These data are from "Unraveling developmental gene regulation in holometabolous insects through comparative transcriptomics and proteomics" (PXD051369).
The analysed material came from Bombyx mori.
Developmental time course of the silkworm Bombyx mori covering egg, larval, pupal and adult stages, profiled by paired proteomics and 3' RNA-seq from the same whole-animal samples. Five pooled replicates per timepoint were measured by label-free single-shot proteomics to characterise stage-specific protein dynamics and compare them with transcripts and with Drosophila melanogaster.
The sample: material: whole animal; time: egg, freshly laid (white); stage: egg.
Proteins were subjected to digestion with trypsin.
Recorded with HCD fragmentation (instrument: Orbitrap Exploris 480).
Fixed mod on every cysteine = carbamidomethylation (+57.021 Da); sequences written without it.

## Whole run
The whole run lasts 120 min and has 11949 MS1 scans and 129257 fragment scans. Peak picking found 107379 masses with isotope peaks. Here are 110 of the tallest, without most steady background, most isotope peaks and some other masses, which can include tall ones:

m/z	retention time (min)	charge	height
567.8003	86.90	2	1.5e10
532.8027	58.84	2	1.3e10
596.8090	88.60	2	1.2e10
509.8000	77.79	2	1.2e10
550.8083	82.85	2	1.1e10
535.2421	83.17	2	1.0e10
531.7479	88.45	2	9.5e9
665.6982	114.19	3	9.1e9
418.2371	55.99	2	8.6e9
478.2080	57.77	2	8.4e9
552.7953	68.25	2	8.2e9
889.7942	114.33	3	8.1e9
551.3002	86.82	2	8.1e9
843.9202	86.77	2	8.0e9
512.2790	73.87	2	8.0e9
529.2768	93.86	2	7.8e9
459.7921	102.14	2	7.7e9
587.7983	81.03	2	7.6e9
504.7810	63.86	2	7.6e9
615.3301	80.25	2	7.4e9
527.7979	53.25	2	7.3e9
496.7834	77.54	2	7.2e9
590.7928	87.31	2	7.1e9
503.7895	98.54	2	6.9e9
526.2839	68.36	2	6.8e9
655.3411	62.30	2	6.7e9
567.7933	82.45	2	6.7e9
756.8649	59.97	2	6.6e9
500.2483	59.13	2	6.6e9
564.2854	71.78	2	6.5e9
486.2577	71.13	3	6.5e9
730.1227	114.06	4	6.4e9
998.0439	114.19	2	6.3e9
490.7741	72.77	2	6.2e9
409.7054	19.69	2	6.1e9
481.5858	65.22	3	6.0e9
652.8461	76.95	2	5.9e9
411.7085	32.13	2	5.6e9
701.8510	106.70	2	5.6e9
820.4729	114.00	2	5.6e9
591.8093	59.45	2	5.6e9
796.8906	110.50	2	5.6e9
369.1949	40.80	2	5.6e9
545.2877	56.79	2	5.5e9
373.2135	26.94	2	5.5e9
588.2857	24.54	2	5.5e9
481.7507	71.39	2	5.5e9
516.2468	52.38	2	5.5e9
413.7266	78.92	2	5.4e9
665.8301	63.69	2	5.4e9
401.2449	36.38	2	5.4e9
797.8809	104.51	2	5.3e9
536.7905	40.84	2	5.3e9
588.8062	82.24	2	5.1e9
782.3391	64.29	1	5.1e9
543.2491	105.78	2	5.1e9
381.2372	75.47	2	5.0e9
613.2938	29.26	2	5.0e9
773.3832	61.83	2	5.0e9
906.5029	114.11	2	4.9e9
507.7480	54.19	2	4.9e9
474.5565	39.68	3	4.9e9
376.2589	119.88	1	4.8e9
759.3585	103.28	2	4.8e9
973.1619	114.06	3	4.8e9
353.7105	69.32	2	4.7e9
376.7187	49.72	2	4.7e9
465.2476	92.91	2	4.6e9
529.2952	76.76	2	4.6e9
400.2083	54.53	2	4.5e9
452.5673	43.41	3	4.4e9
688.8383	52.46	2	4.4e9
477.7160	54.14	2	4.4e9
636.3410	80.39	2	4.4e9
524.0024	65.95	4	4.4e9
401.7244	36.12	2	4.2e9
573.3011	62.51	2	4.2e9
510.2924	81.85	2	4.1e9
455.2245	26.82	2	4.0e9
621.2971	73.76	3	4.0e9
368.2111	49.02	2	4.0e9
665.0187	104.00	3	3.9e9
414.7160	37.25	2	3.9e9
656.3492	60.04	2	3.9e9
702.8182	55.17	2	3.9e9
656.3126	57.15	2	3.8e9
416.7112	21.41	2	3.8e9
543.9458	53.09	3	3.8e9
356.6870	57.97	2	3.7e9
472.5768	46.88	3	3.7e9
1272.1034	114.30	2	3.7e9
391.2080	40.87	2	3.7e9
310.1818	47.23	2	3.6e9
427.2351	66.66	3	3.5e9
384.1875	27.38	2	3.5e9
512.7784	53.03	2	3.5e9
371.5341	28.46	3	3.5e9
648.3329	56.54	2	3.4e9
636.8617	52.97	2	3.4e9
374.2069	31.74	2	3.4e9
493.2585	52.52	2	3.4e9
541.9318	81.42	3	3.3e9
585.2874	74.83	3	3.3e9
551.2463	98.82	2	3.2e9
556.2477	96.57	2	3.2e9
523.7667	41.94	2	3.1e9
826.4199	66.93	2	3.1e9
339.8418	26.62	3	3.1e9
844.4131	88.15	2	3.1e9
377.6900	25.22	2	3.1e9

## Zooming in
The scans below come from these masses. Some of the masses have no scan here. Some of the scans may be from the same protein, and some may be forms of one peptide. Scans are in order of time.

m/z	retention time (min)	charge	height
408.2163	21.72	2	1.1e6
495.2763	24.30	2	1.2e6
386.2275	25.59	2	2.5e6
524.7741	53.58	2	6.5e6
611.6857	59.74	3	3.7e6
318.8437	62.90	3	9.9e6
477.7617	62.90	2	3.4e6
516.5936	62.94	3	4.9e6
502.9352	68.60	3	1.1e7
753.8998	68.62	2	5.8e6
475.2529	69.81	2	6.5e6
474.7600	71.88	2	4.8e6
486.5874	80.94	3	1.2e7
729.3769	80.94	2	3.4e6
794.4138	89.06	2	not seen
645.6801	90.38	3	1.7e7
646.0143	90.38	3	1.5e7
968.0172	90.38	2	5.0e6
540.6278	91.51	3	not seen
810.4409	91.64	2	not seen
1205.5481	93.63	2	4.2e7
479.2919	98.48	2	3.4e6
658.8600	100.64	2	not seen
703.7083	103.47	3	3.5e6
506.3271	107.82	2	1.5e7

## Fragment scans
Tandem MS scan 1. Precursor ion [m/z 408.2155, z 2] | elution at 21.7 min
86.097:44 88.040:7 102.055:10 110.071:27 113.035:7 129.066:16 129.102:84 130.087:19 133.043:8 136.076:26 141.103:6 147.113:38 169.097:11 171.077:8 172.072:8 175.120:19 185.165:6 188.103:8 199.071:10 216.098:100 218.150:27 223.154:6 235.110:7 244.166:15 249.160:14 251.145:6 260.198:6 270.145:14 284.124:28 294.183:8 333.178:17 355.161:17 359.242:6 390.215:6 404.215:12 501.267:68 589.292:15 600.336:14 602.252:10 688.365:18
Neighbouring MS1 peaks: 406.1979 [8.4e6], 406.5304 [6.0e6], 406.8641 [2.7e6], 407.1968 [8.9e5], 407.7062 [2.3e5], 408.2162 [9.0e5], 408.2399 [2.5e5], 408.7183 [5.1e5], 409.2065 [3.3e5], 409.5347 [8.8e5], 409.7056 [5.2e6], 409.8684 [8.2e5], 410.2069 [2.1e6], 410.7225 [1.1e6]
Assignment: TNVPADAK
Chance of being right: 99%
Source protein: Lipase (A0A8R2R965)
Assigned peaks:
147.113  y1
218.150  y2
333.178  y3
404.215  y4
501.267  y5
600.336  y6
216.098  b2
129.102  y1-H2O
130.087  y1-NH3
199.071  b2-NH3
188.103  a2
141.103  int(PA-CO)
169.097  int(PA)
284.124  int(PAD)
355.161  int(PADA)
88.040  imm(D)

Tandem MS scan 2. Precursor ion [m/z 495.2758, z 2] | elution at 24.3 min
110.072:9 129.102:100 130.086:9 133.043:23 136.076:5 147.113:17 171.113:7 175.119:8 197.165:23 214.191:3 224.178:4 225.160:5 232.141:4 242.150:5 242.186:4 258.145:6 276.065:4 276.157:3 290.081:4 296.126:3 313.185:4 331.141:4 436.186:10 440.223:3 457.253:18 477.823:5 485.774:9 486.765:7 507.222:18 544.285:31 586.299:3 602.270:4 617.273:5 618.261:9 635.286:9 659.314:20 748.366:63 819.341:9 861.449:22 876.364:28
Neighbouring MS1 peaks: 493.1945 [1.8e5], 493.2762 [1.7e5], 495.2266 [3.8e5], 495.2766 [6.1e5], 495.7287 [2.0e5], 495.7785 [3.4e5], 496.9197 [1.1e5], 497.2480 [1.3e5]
Assignment: KILQACEK
Chance of being right: 99%
Source protein: Coatomer subunit alpha (100379186, A0A8R2M7A2)
Assigned peaks:
147.113  y1
276.157  y2
436.186  y3
507.222  y4
635.286  y5
748.366  y6
861.449  y7
242.186  b2
129.102  y1-H2O
130.086  y1-NH3
258.145  y2-H2O
617.273  y5-H2O
618.261  y5-NH3
224.178  b2-H2O
225.160  b2-NH3
214.191  a2
486.765  p-NH3 2+
313.185  int(LQA)
133.043  imm(C(cam))

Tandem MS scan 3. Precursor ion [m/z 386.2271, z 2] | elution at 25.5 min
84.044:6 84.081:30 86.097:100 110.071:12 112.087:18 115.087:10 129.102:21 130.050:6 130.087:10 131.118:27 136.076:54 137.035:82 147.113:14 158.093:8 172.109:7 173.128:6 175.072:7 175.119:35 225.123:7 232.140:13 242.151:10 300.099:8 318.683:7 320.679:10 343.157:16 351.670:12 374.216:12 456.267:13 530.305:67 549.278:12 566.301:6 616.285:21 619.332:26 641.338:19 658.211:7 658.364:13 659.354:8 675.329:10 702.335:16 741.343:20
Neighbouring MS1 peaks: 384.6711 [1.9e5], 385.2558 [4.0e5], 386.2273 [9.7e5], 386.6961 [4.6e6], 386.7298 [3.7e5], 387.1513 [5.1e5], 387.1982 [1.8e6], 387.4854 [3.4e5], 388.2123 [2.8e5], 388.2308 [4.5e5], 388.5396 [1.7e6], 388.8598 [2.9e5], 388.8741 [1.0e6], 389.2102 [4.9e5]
Assignment: LQGVAQR
Chance of being right: 95%
Source protein: Coatomer subunit alpha (100379186, A0A8R2M7A2)
Assigned peaks:
175.119  y1
374.216  y3
530.305  y5
658.364  y6
242.151  b2
158.093  y1-NH3
641.338  y6-NH3
225.123  b2-NH3
84.044  imm(Q-NH3)
86.097  imm(L/I)
112.087  imm(R-NH3)

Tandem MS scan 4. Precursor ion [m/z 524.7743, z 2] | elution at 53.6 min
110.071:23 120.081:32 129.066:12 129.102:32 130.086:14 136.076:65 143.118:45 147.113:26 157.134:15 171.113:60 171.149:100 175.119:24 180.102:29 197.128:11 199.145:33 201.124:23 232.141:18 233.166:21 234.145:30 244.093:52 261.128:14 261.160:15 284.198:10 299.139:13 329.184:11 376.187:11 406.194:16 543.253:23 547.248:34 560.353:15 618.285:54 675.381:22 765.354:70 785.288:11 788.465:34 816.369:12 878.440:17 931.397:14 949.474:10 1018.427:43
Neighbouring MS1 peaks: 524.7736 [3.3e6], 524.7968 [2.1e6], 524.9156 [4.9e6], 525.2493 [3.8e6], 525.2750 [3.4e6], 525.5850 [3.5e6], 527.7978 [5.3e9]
Assignment: VAIFAGNNDK
Chance of being right: 99%
Source protein: Lipase (A0A8R2R965)
Assigned peaks:
147.113  y1
376.187  y3
547.248  y5
618.285  y6
765.354  y7
878.440  y8
949.474  y9
171.113  b2
284.198  b3
129.102  y1-H2O
130.086  y1-NH3
143.118  a2
120.081  imm(F)

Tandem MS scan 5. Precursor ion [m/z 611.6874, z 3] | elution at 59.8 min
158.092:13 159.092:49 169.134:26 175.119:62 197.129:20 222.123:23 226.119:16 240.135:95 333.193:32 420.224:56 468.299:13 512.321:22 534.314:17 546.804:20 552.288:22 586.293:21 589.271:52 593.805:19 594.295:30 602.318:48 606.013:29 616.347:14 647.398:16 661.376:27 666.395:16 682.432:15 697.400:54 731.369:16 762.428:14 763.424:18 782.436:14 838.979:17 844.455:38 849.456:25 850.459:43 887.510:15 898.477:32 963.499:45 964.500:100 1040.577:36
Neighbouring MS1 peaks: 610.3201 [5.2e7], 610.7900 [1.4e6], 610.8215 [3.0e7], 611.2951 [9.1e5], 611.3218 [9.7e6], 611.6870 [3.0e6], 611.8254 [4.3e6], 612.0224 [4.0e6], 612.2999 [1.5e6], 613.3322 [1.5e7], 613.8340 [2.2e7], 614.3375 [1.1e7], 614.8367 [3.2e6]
Assignment: RLLELGPRPEVAQQAR
Chance of being right: 90%
Source protein: Coatomer subunit alpha (100379186, A0A8R2M7A2)
Assigned peaks:
175.119  y1
898.477  y8
661.376  y12 2+
782.436  y14 2+
838.979  y15 2+
512.321  b4
682.432  b6
468.299  b8 2+
666.395  b12 2+
158.092  y1-NH3
606.013  p-NH3 3+

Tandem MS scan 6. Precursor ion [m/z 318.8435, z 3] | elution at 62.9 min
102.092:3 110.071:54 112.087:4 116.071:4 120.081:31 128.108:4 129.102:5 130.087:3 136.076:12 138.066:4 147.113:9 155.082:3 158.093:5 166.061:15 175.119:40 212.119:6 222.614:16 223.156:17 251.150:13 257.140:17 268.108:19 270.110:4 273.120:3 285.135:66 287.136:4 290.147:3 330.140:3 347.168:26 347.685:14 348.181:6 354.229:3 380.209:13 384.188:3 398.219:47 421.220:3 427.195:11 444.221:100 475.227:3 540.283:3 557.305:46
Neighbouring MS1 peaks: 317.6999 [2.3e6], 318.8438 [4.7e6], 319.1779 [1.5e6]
Assignment: LFHLPGDR
Chance of being right: 99%
Source protein: Lipase (A0A8R2R965)
Assigned peaks:
175.119  y1
290.147  y2
347.168  y3
444.221  y4
222.614  y4 2+
557.305  y5
347.685  y6 2+
421.220  y7 2+
398.219  b3
158.093  y1-NH3
273.120  y2-NH3
330.140  y3-NH3
427.195  y4-NH3
540.283  y5-NH3
380.209  b3-H2O
155.082  int(PG)
223.156  int(HL-CO)
251.150  int(HL)
257.140  int(FH-CO)
270.110  int(PGD)
285.135  int(FH)
110.071  imm(H)
112.087  imm(R-NH3)
120.081  imm(F)

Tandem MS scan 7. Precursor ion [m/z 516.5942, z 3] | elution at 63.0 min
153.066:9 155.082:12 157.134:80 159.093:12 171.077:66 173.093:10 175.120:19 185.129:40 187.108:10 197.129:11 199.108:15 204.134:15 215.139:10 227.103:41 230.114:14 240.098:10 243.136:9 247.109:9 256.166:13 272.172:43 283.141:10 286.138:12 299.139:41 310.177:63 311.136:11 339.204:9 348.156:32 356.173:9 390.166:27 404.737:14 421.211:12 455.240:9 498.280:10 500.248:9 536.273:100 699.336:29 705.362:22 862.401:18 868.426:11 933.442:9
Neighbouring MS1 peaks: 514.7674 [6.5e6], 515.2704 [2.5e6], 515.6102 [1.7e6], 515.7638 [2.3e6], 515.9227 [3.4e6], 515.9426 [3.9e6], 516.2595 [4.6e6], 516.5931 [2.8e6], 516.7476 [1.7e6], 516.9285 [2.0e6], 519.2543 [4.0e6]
Assignment: no confident match

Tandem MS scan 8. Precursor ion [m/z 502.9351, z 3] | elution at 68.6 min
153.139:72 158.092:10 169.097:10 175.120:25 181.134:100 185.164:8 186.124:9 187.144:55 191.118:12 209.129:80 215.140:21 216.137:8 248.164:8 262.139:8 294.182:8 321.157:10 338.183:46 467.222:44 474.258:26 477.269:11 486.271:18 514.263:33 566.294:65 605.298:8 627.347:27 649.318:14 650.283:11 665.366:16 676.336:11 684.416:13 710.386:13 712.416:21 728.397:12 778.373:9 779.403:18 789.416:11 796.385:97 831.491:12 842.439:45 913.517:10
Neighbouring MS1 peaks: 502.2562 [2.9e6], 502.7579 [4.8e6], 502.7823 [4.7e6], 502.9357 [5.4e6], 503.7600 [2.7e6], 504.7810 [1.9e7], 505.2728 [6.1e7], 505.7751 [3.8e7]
Assignment: LRDELTNVVEYR
Chance of being right: 99%
Source protein: Lipase (A0A8R2R965)
Assigned peaks:
175.120  y1
338.183  y2
467.222  y3
566.294  y4
665.366  y5
779.403  y6
514.263  b4
627.347  b5
728.397  b6
842.439  b7
158.092  y1-NH3
321.157  y2-NH3
710.386  b6-H2O
486.271  a4
Probable second peptide in the scan: TLIAMPETK/2 at m/z 502.28, with b2 215.140, y4 474.258, y5 605.298, y6 676.336, y7 789.416

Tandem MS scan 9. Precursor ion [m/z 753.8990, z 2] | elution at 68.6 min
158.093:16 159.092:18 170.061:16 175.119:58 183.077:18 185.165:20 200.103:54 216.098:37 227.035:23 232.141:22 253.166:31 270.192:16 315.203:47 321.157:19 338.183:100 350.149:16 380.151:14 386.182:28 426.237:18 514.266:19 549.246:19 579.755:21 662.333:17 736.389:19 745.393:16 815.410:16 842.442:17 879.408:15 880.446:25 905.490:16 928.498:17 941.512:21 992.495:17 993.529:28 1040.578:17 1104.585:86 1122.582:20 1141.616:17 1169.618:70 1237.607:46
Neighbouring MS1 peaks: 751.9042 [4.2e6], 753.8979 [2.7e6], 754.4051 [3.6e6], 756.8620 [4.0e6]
The same neutral mass as scan 8, at another charge and at about the same time. Recurring here: scan 8's b4, b7, y1 and y2.
Assignment: LRDELTNVVEYR
Chance of being right: 99%
Source protein: Lipase (A0A8R2R965)
Assigned peaks:
175.119  y1
338.183  y2
880.446  y7
993.529  y8
1122.582  y9
1237.607  y10
270.192  b2
514.266  b4
842.442  b7
941.512  b8
1040.578  b9
1169.618  b10
158.093  y1-NH3
321.157  y2-NH3
1104.585  y9-H2O
253.166  b2-NH3
1141.616  a10
745.393  p-NH3 2+
216.098  int(TN)

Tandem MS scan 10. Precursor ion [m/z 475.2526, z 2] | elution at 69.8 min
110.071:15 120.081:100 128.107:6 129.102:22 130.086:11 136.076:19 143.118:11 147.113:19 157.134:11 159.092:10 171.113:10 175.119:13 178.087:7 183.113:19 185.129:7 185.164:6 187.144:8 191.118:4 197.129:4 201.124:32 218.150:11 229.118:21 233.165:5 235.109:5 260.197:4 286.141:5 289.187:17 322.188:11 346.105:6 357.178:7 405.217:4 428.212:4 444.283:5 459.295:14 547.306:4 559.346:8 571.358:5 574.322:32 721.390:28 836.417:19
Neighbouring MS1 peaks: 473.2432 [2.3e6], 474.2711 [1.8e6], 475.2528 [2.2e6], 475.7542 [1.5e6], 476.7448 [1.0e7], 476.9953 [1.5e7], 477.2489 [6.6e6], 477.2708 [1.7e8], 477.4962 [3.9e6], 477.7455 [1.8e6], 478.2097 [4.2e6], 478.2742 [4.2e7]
Assignment: LDFN[+0.9840]GLAAK
Chance of being right: 99%
Source protein: Lipase (A0A8R2R965)
Assigned peaks:
147.113  y1
218.150  y2
289.187  y3
459.295  y5
574.322  y6
721.390  y7
836.417  y8
229.118  b2
129.102  y1-H2O
130.086  y1-NH3
201.124  a2
143.118  int(GL-CO)
157.134  int(LA-CO)
171.113  int(GL)
185.129  int(LA)
286.141  int(N[+0.9840]GL)
357.178  int(N[+0.9840]GLA)
120.081  imm(F)

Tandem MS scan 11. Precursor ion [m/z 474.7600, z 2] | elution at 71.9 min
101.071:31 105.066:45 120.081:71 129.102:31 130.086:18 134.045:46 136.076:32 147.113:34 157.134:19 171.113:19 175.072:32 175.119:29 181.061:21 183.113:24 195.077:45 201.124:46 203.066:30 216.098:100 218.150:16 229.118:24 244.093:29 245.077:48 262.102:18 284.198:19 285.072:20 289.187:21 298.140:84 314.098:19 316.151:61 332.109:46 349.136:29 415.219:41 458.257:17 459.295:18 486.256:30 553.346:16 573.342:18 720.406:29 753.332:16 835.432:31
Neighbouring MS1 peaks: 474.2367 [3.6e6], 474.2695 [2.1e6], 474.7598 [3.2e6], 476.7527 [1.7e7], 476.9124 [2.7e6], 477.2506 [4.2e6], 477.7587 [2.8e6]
Compared with scan 10, this peptide measures about 0.99 Da lighter. Recurring here: that scan's b2, y1, y2, y3 and y5. Moved by the same mass: scan 10's y6 to 573.342, y7 to 720.406, y8 to 835.432.
Assignment: LDFNGLAAK
Chance of being right: 98%
Source protein: Lipase (A0A8R2R965)
Assigned peaks:
147.113  y1
218.150  y2
289.187  y3
459.295  y5
573.342  y6
720.406  y7
835.432  y8
229.118  b2
129.102  y1-H2O
130.086  y1-NH3
201.124  a2
120.081  imm(F)

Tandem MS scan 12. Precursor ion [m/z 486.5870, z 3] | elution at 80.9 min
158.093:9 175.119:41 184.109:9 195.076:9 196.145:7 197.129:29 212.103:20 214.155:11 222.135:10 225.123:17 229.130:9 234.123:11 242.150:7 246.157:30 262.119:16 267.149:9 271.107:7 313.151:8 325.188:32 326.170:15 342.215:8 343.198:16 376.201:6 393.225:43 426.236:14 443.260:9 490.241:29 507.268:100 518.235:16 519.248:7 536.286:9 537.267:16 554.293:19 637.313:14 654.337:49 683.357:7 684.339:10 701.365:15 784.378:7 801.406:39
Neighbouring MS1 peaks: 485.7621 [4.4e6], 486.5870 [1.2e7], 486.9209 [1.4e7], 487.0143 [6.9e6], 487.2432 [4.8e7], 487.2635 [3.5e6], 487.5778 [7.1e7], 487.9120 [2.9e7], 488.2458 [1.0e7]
Assignment: KWNHLDFVWGR
Chance of being right: 60%
Competing matches: another sequence or form - 40%
Source protein: Lipase (A0A8R2R965), if the peptide is right
Assigned peaks:
175.119  y1
158.093  b2 2+

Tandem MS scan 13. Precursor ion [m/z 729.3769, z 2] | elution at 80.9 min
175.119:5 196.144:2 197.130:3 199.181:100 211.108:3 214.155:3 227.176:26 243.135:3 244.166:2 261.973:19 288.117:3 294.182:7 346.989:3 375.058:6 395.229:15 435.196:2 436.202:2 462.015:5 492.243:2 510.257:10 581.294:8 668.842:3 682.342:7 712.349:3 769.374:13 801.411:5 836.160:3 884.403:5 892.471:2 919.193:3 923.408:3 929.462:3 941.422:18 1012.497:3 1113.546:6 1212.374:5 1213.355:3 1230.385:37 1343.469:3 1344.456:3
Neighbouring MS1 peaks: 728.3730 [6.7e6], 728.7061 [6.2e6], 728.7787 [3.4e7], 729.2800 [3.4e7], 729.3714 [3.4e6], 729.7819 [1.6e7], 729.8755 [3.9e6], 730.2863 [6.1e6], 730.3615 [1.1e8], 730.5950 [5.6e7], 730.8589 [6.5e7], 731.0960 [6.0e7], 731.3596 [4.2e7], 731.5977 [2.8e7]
Assignment: KWNHLDFVWGR
Chance of being right: 60%
Competing matches: another sequence or form - 40%
Source protein: Lipase (A0A8R2R965), if the peptide is right
Assigned peaks:
175.119  y1
892.471  y7
1012.497  y8-NH3

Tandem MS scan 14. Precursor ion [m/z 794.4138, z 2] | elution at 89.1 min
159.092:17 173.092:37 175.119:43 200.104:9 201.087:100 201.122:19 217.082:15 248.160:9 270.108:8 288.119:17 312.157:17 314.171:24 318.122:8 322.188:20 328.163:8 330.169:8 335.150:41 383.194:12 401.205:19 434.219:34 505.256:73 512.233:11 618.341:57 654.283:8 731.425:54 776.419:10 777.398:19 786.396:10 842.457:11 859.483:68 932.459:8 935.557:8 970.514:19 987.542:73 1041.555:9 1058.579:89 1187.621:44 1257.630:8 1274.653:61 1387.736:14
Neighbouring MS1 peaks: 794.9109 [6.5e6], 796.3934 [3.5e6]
Assignment: AELSEAQQLLAVCR
Chance of being right: 99%
Source protein: Coatomer subunit alpha (100379186, A0A8R2M7A2)
Assigned peaks:
175.119  y1
335.150  y2
434.219  y3
505.256  y4
618.341  y5
731.425  y6
859.483  y7
987.542  y8
1058.579  y9
1187.621  y10
1274.653  y11
1387.736  y12
201.087  b2
314.171  b3
401.205  b4
318.122  y2-NH3
842.457  y7-NH3
970.514  y8-NH3
1041.555  y9-NH3
1257.630  y11-NH3
383.194  b4-H2O
512.233  b5-H2O
173.092  a2
200.104  int(AQ)
201.122  int(LS)
217.082  int(SE)
270.108  int(SEA-H2O)
288.119  int(SEA)
312.157  int(ELS-H2O)
328.163  int(AQQ)
330.169  int(ELS)

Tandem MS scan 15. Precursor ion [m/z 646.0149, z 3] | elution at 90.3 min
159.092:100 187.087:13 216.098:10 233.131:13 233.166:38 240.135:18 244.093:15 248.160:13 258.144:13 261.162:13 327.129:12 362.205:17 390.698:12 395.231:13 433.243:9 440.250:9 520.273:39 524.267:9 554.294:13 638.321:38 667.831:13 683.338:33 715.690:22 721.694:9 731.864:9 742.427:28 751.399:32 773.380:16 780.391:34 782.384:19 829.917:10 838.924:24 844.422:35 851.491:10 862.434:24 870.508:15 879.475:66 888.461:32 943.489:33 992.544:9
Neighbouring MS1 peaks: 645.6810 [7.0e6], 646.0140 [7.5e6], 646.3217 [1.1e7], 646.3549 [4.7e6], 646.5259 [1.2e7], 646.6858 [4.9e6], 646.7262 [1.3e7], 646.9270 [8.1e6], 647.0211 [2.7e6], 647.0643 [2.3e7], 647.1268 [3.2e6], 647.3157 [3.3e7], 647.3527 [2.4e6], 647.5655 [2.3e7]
Assignment: FLEKPGGDVLQINEFTK with an M+1 precursor
Chance of being right: 99%
Source protein: Lipase (A0A8R2R965)
Assigned peaks:
248.160  y2
395.231  y3
524.267  y4
638.321  y5
751.399  y6
992.544  y8
261.162  b2
844.422  b8
943.489  b9
862.434  y7-NH3
520.273  b10-NH3 2+
233.166  a2
362.205  a3
327.129  int(PGGD)

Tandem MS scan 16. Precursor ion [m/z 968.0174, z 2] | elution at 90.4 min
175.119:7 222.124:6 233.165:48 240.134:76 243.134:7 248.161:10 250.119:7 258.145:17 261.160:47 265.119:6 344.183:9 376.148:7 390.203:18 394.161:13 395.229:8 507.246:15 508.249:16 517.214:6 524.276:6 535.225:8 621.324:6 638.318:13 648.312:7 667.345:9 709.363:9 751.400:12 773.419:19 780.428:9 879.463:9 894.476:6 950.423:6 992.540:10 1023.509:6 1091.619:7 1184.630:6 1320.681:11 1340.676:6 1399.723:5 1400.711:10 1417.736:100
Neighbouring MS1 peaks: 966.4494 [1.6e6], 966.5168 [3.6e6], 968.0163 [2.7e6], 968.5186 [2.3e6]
Assignment: FLEKPGGDVLQINEFTK
Chance of being right: 99%
Source protein: Lipase (A0A8R2R965)
Assigned peaks:
248.161  y2
395.229  y3
524.276  y4
638.318  y5
751.400  y6
879.463  y7
992.540  y8
1091.619  y9
1320.681  y12
1417.736  y13
709.363  y13 2+
773.419  y14 2+
894.476  y16 2+
261.160  b2
390.203  b3
1184.630  b11
507.246  y4-NH3
1399.723  y13-H2O
1400.711  y13-NH3
233.165  a2
240.134  int(EK-H2O)
243.134  int(LE)
258.145  int(EK)

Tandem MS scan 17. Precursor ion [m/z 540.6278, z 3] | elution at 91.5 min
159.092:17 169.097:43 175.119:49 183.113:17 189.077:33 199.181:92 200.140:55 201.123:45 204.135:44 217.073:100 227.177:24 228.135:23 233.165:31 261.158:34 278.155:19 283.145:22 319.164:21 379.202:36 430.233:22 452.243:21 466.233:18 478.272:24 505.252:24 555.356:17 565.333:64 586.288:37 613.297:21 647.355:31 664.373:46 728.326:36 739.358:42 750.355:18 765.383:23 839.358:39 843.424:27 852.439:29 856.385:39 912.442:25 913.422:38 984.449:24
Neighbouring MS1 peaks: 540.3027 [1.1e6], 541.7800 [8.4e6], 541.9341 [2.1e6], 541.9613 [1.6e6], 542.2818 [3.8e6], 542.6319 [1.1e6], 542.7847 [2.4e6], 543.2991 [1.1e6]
Assignment: KEPPLYDLSVVTMK
Chance of being right: 99%
Source protein: Lipase (A0A8R2R965)
Assigned peaks:
278.155  y2
379.202  y3
478.272  y4
664.373  y6
452.243  b4
565.333  b5
843.424  b7
647.355  y6-NH3
169.097  b3-H2O 2+
586.288  int(PPLYD)

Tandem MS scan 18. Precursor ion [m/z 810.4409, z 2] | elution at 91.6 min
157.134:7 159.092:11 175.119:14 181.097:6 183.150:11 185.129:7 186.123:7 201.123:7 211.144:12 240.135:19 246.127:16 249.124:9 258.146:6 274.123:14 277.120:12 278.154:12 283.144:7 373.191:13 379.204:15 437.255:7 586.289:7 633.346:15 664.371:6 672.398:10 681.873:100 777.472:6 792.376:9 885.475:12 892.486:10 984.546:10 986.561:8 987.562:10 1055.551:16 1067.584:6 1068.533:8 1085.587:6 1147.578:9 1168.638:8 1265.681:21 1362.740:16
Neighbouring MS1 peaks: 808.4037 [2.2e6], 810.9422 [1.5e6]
Same neutral mass as scan 17, in a different charge state and at about the same time. The peaks in common include that scan's y2, y3 and y6.
Assignment: KEPPLYDLSVVTMK
Chance of being right: 99%
Source protein: Lipase (A0A8R2R965)
Assigned peaks:
278.154  y2
379.204  y3
664.371  y6
892.486  y8
1055.551  y9
1168.638  y10
1265.681  y11
633.346  y11 2+
1362.740  y12
681.873  y12 2+
258.146  b2
240.135  b2-H2O
183.150  int(PL-CO)
201.123  int(LS)
211.144  int(PL)
586.289  int(PPLYD)

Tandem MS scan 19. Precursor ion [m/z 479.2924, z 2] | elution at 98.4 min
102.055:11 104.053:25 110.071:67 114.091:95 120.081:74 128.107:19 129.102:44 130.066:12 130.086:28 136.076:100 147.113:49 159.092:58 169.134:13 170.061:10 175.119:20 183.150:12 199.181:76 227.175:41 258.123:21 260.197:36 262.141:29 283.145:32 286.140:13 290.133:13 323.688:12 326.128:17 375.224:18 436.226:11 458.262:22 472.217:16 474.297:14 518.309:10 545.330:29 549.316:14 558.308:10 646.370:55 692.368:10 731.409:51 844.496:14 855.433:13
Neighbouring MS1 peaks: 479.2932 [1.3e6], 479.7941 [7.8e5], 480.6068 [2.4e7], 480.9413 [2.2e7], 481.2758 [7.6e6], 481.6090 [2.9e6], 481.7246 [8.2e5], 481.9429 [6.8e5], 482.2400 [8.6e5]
Assignment: ILWAVDLK
Chance of being right: 99%
Source protein: B box-type domain-containing protein (A0A8R2M3F4)
Assigned peaks:
147.113  y1
260.197  y2
375.224  y3
474.297  y4
545.330  y5
731.409  y6
844.496  y7
227.175  b2
129.102  y1-H2O
130.086  y1-NH3
199.181  a2
286.140  int(AVD)
472.217  int(WAVD)
159.092  imm(W)

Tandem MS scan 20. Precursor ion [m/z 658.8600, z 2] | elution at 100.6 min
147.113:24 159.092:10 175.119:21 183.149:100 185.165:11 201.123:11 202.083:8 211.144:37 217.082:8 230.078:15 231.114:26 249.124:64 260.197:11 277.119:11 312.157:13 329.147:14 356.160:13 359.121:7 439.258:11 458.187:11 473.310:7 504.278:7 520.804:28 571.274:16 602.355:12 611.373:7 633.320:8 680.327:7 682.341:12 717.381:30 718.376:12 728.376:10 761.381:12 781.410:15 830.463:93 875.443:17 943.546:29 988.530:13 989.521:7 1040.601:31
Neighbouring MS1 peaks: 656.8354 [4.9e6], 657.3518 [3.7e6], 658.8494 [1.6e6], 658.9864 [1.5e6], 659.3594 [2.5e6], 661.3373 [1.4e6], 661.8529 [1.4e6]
Assignment: EFPILDENVIK
Chance of being right: 99%
Source protein: Lipase (A0A8R2R965)
Assigned peaks:
147.113  y1
260.197  y2
473.310  y4
602.355  y5
717.381  y6
830.463  y7
943.546  y8
1040.601  y9
520.804  y9 2+
277.119  b2
356.160  b3-H2O
249.124  a2
183.149  int(PI-CO)
211.144  int(PI)
359.121  int(DEN)
439.258  int(PILD)
458.187  int(DENV)
682.341  int(PILDEN)

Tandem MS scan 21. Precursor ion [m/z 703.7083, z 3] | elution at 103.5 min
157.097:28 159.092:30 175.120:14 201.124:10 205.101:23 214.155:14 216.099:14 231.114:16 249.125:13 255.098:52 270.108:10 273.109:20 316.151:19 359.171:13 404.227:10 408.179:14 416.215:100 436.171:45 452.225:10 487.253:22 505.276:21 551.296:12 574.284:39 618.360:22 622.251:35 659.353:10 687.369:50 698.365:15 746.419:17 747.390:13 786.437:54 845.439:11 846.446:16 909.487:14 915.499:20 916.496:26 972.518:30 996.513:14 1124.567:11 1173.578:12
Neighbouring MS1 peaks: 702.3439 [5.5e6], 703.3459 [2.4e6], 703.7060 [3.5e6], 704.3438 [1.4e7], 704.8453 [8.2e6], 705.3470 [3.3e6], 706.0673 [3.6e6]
Assignment: LSDLVSQLQQSYQLTTAGR with an M+1 precursor
Chance of being right: 99%
Source protein: Coatomer subunit alpha (100379186, A0A8R2M7A2)
Assigned peaks:
175.120  y1
404.227  y4
505.276  y5
618.360  y6
746.419  y7
909.487  y8
996.513  y9
1124.567  y10
747.390  y13 2+
201.124  b2
316.151  b3

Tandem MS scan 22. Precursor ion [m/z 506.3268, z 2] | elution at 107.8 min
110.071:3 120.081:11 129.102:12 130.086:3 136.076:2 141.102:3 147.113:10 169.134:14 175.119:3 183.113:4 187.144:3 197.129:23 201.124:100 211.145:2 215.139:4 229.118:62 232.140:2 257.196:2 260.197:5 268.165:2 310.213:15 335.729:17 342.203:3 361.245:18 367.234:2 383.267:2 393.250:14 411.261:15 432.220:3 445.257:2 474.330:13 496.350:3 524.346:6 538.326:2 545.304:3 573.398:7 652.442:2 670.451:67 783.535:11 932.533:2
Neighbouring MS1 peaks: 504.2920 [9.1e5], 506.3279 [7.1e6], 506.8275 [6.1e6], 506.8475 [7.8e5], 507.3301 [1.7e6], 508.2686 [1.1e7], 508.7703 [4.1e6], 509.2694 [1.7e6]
Assignment: DLLPVITLK
Chance of being right: 99%
Source protein: Coatomer subunit alpha (100379186, A0A8R2M7A2)
Assigned peaks:
147.113  y1
260.197  y2
361.245  y3
474.330  y4
573.398  y5
670.451  y6
335.729  y6 2+
783.535  y7
229.118  b2
342.203  b3
538.326  b5
129.102  y1-H2O
130.086  y1-NH3
652.442  y6-H2O
383.267  y7-H2O 2+
201.124  a2
169.134  int(PV-CO)
187.144  int(IT-CO)
197.129  int(PV)
211.145  int(LP)
215.139  int(IT)
310.213  int(LPV)
411.261  int(PVIT)
524.346  int(PVITL)

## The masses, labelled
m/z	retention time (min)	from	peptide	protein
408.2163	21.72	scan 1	TNVPADAK	Lipase (A0A8R2R965)
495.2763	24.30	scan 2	KILQACEK	Coatomer subunit alpha (A0A8R2M7A2)
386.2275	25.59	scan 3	LQGVAQR	Coatomer subunit alpha (A0A8R2M7A2)
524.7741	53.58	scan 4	VAIFAGNNDK	Lipase (A0A8R2R965)
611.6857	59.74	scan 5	RLLELGPRPEVAQQAR	Coatomer subunit alpha (A0A8R2M7A2)
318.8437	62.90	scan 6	LFHLPGDR	Lipase (A0A8R2R965)
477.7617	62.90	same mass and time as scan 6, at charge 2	LFHLPGDR	Lipase (A0A8R2R965)
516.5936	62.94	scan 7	unassigned	-
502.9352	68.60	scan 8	LRDELTNVVEYR	Lipase (A0A8R2R965)
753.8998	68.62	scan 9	LRDELTNVVEYR	Lipase (A0A8R2R965)
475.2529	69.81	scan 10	LDFN[+0.9840]GLAAK	Lipase (A0A8R2R965)
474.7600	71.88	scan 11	LDFNGLAAK	Lipase (A0A8R2R965)
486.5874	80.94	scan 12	KWNHLDFVWGR (uncertain)	Lipase (A0A8R2R965), if the peptide is right
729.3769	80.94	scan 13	KWNHLDFVWGR (uncertain)	Lipase (A0A8R2R965), if the peptide is right
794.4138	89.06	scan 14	AELSEAQQLLAVCR	Coatomer subunit alpha (A0A8R2M7A2)
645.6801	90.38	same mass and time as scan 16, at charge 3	FLEKPGGDVLQINEFTK	Lipase (A0A8R2R965)
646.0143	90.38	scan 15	FLEKPGGDVLQINEFTK with an M+1 precursor	Lipase (A0A8R2R965)
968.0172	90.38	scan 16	FLEKPGGDVLQINEFTK	Lipase (A0A8R2R965)
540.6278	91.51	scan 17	KEPPLYDLSVVTMK	Lipase (A0A8R2R965)
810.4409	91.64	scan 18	KEPPLYDLSVVTMK	Lipase (A0A8R2R965)
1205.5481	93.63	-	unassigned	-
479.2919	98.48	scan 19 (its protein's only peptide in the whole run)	ILWAVDLK	B box-type domain-containing protein (A0A8R2M3F4) (rests on one peptide)
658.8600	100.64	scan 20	EFPILDENVIK	Lipase (A0A8R2R965)
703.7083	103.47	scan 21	LSDLVSQLQQSYQLTTAGR with an M+1 precursor	Coatomer subunit alpha (A0A8R2M7A2)
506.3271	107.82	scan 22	DLLPVITLK	Coatomer subunit alpha (A0A8R2M7A2)

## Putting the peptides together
- Scans 1, 4, 6, 8, 9, 10, 11, 15, 16, 17, 18 and 20: 8 peptides of Lipase (A0A8R2R965). These scans cover residues 33-49, 55-82, 102-109, 357-380 and 390-401 of its 434 residues. Scans 12 and 13 may belong here too.
- Scans 2, 3, 5, 14, 21 and 22: 6 peptides of Coatomer subunit alpha (100379186, A0A8R2M7A2). These scans cover residues 1004-1031, 1039-1045, 1055-1068 and 1137-1160 of its 1235 residues.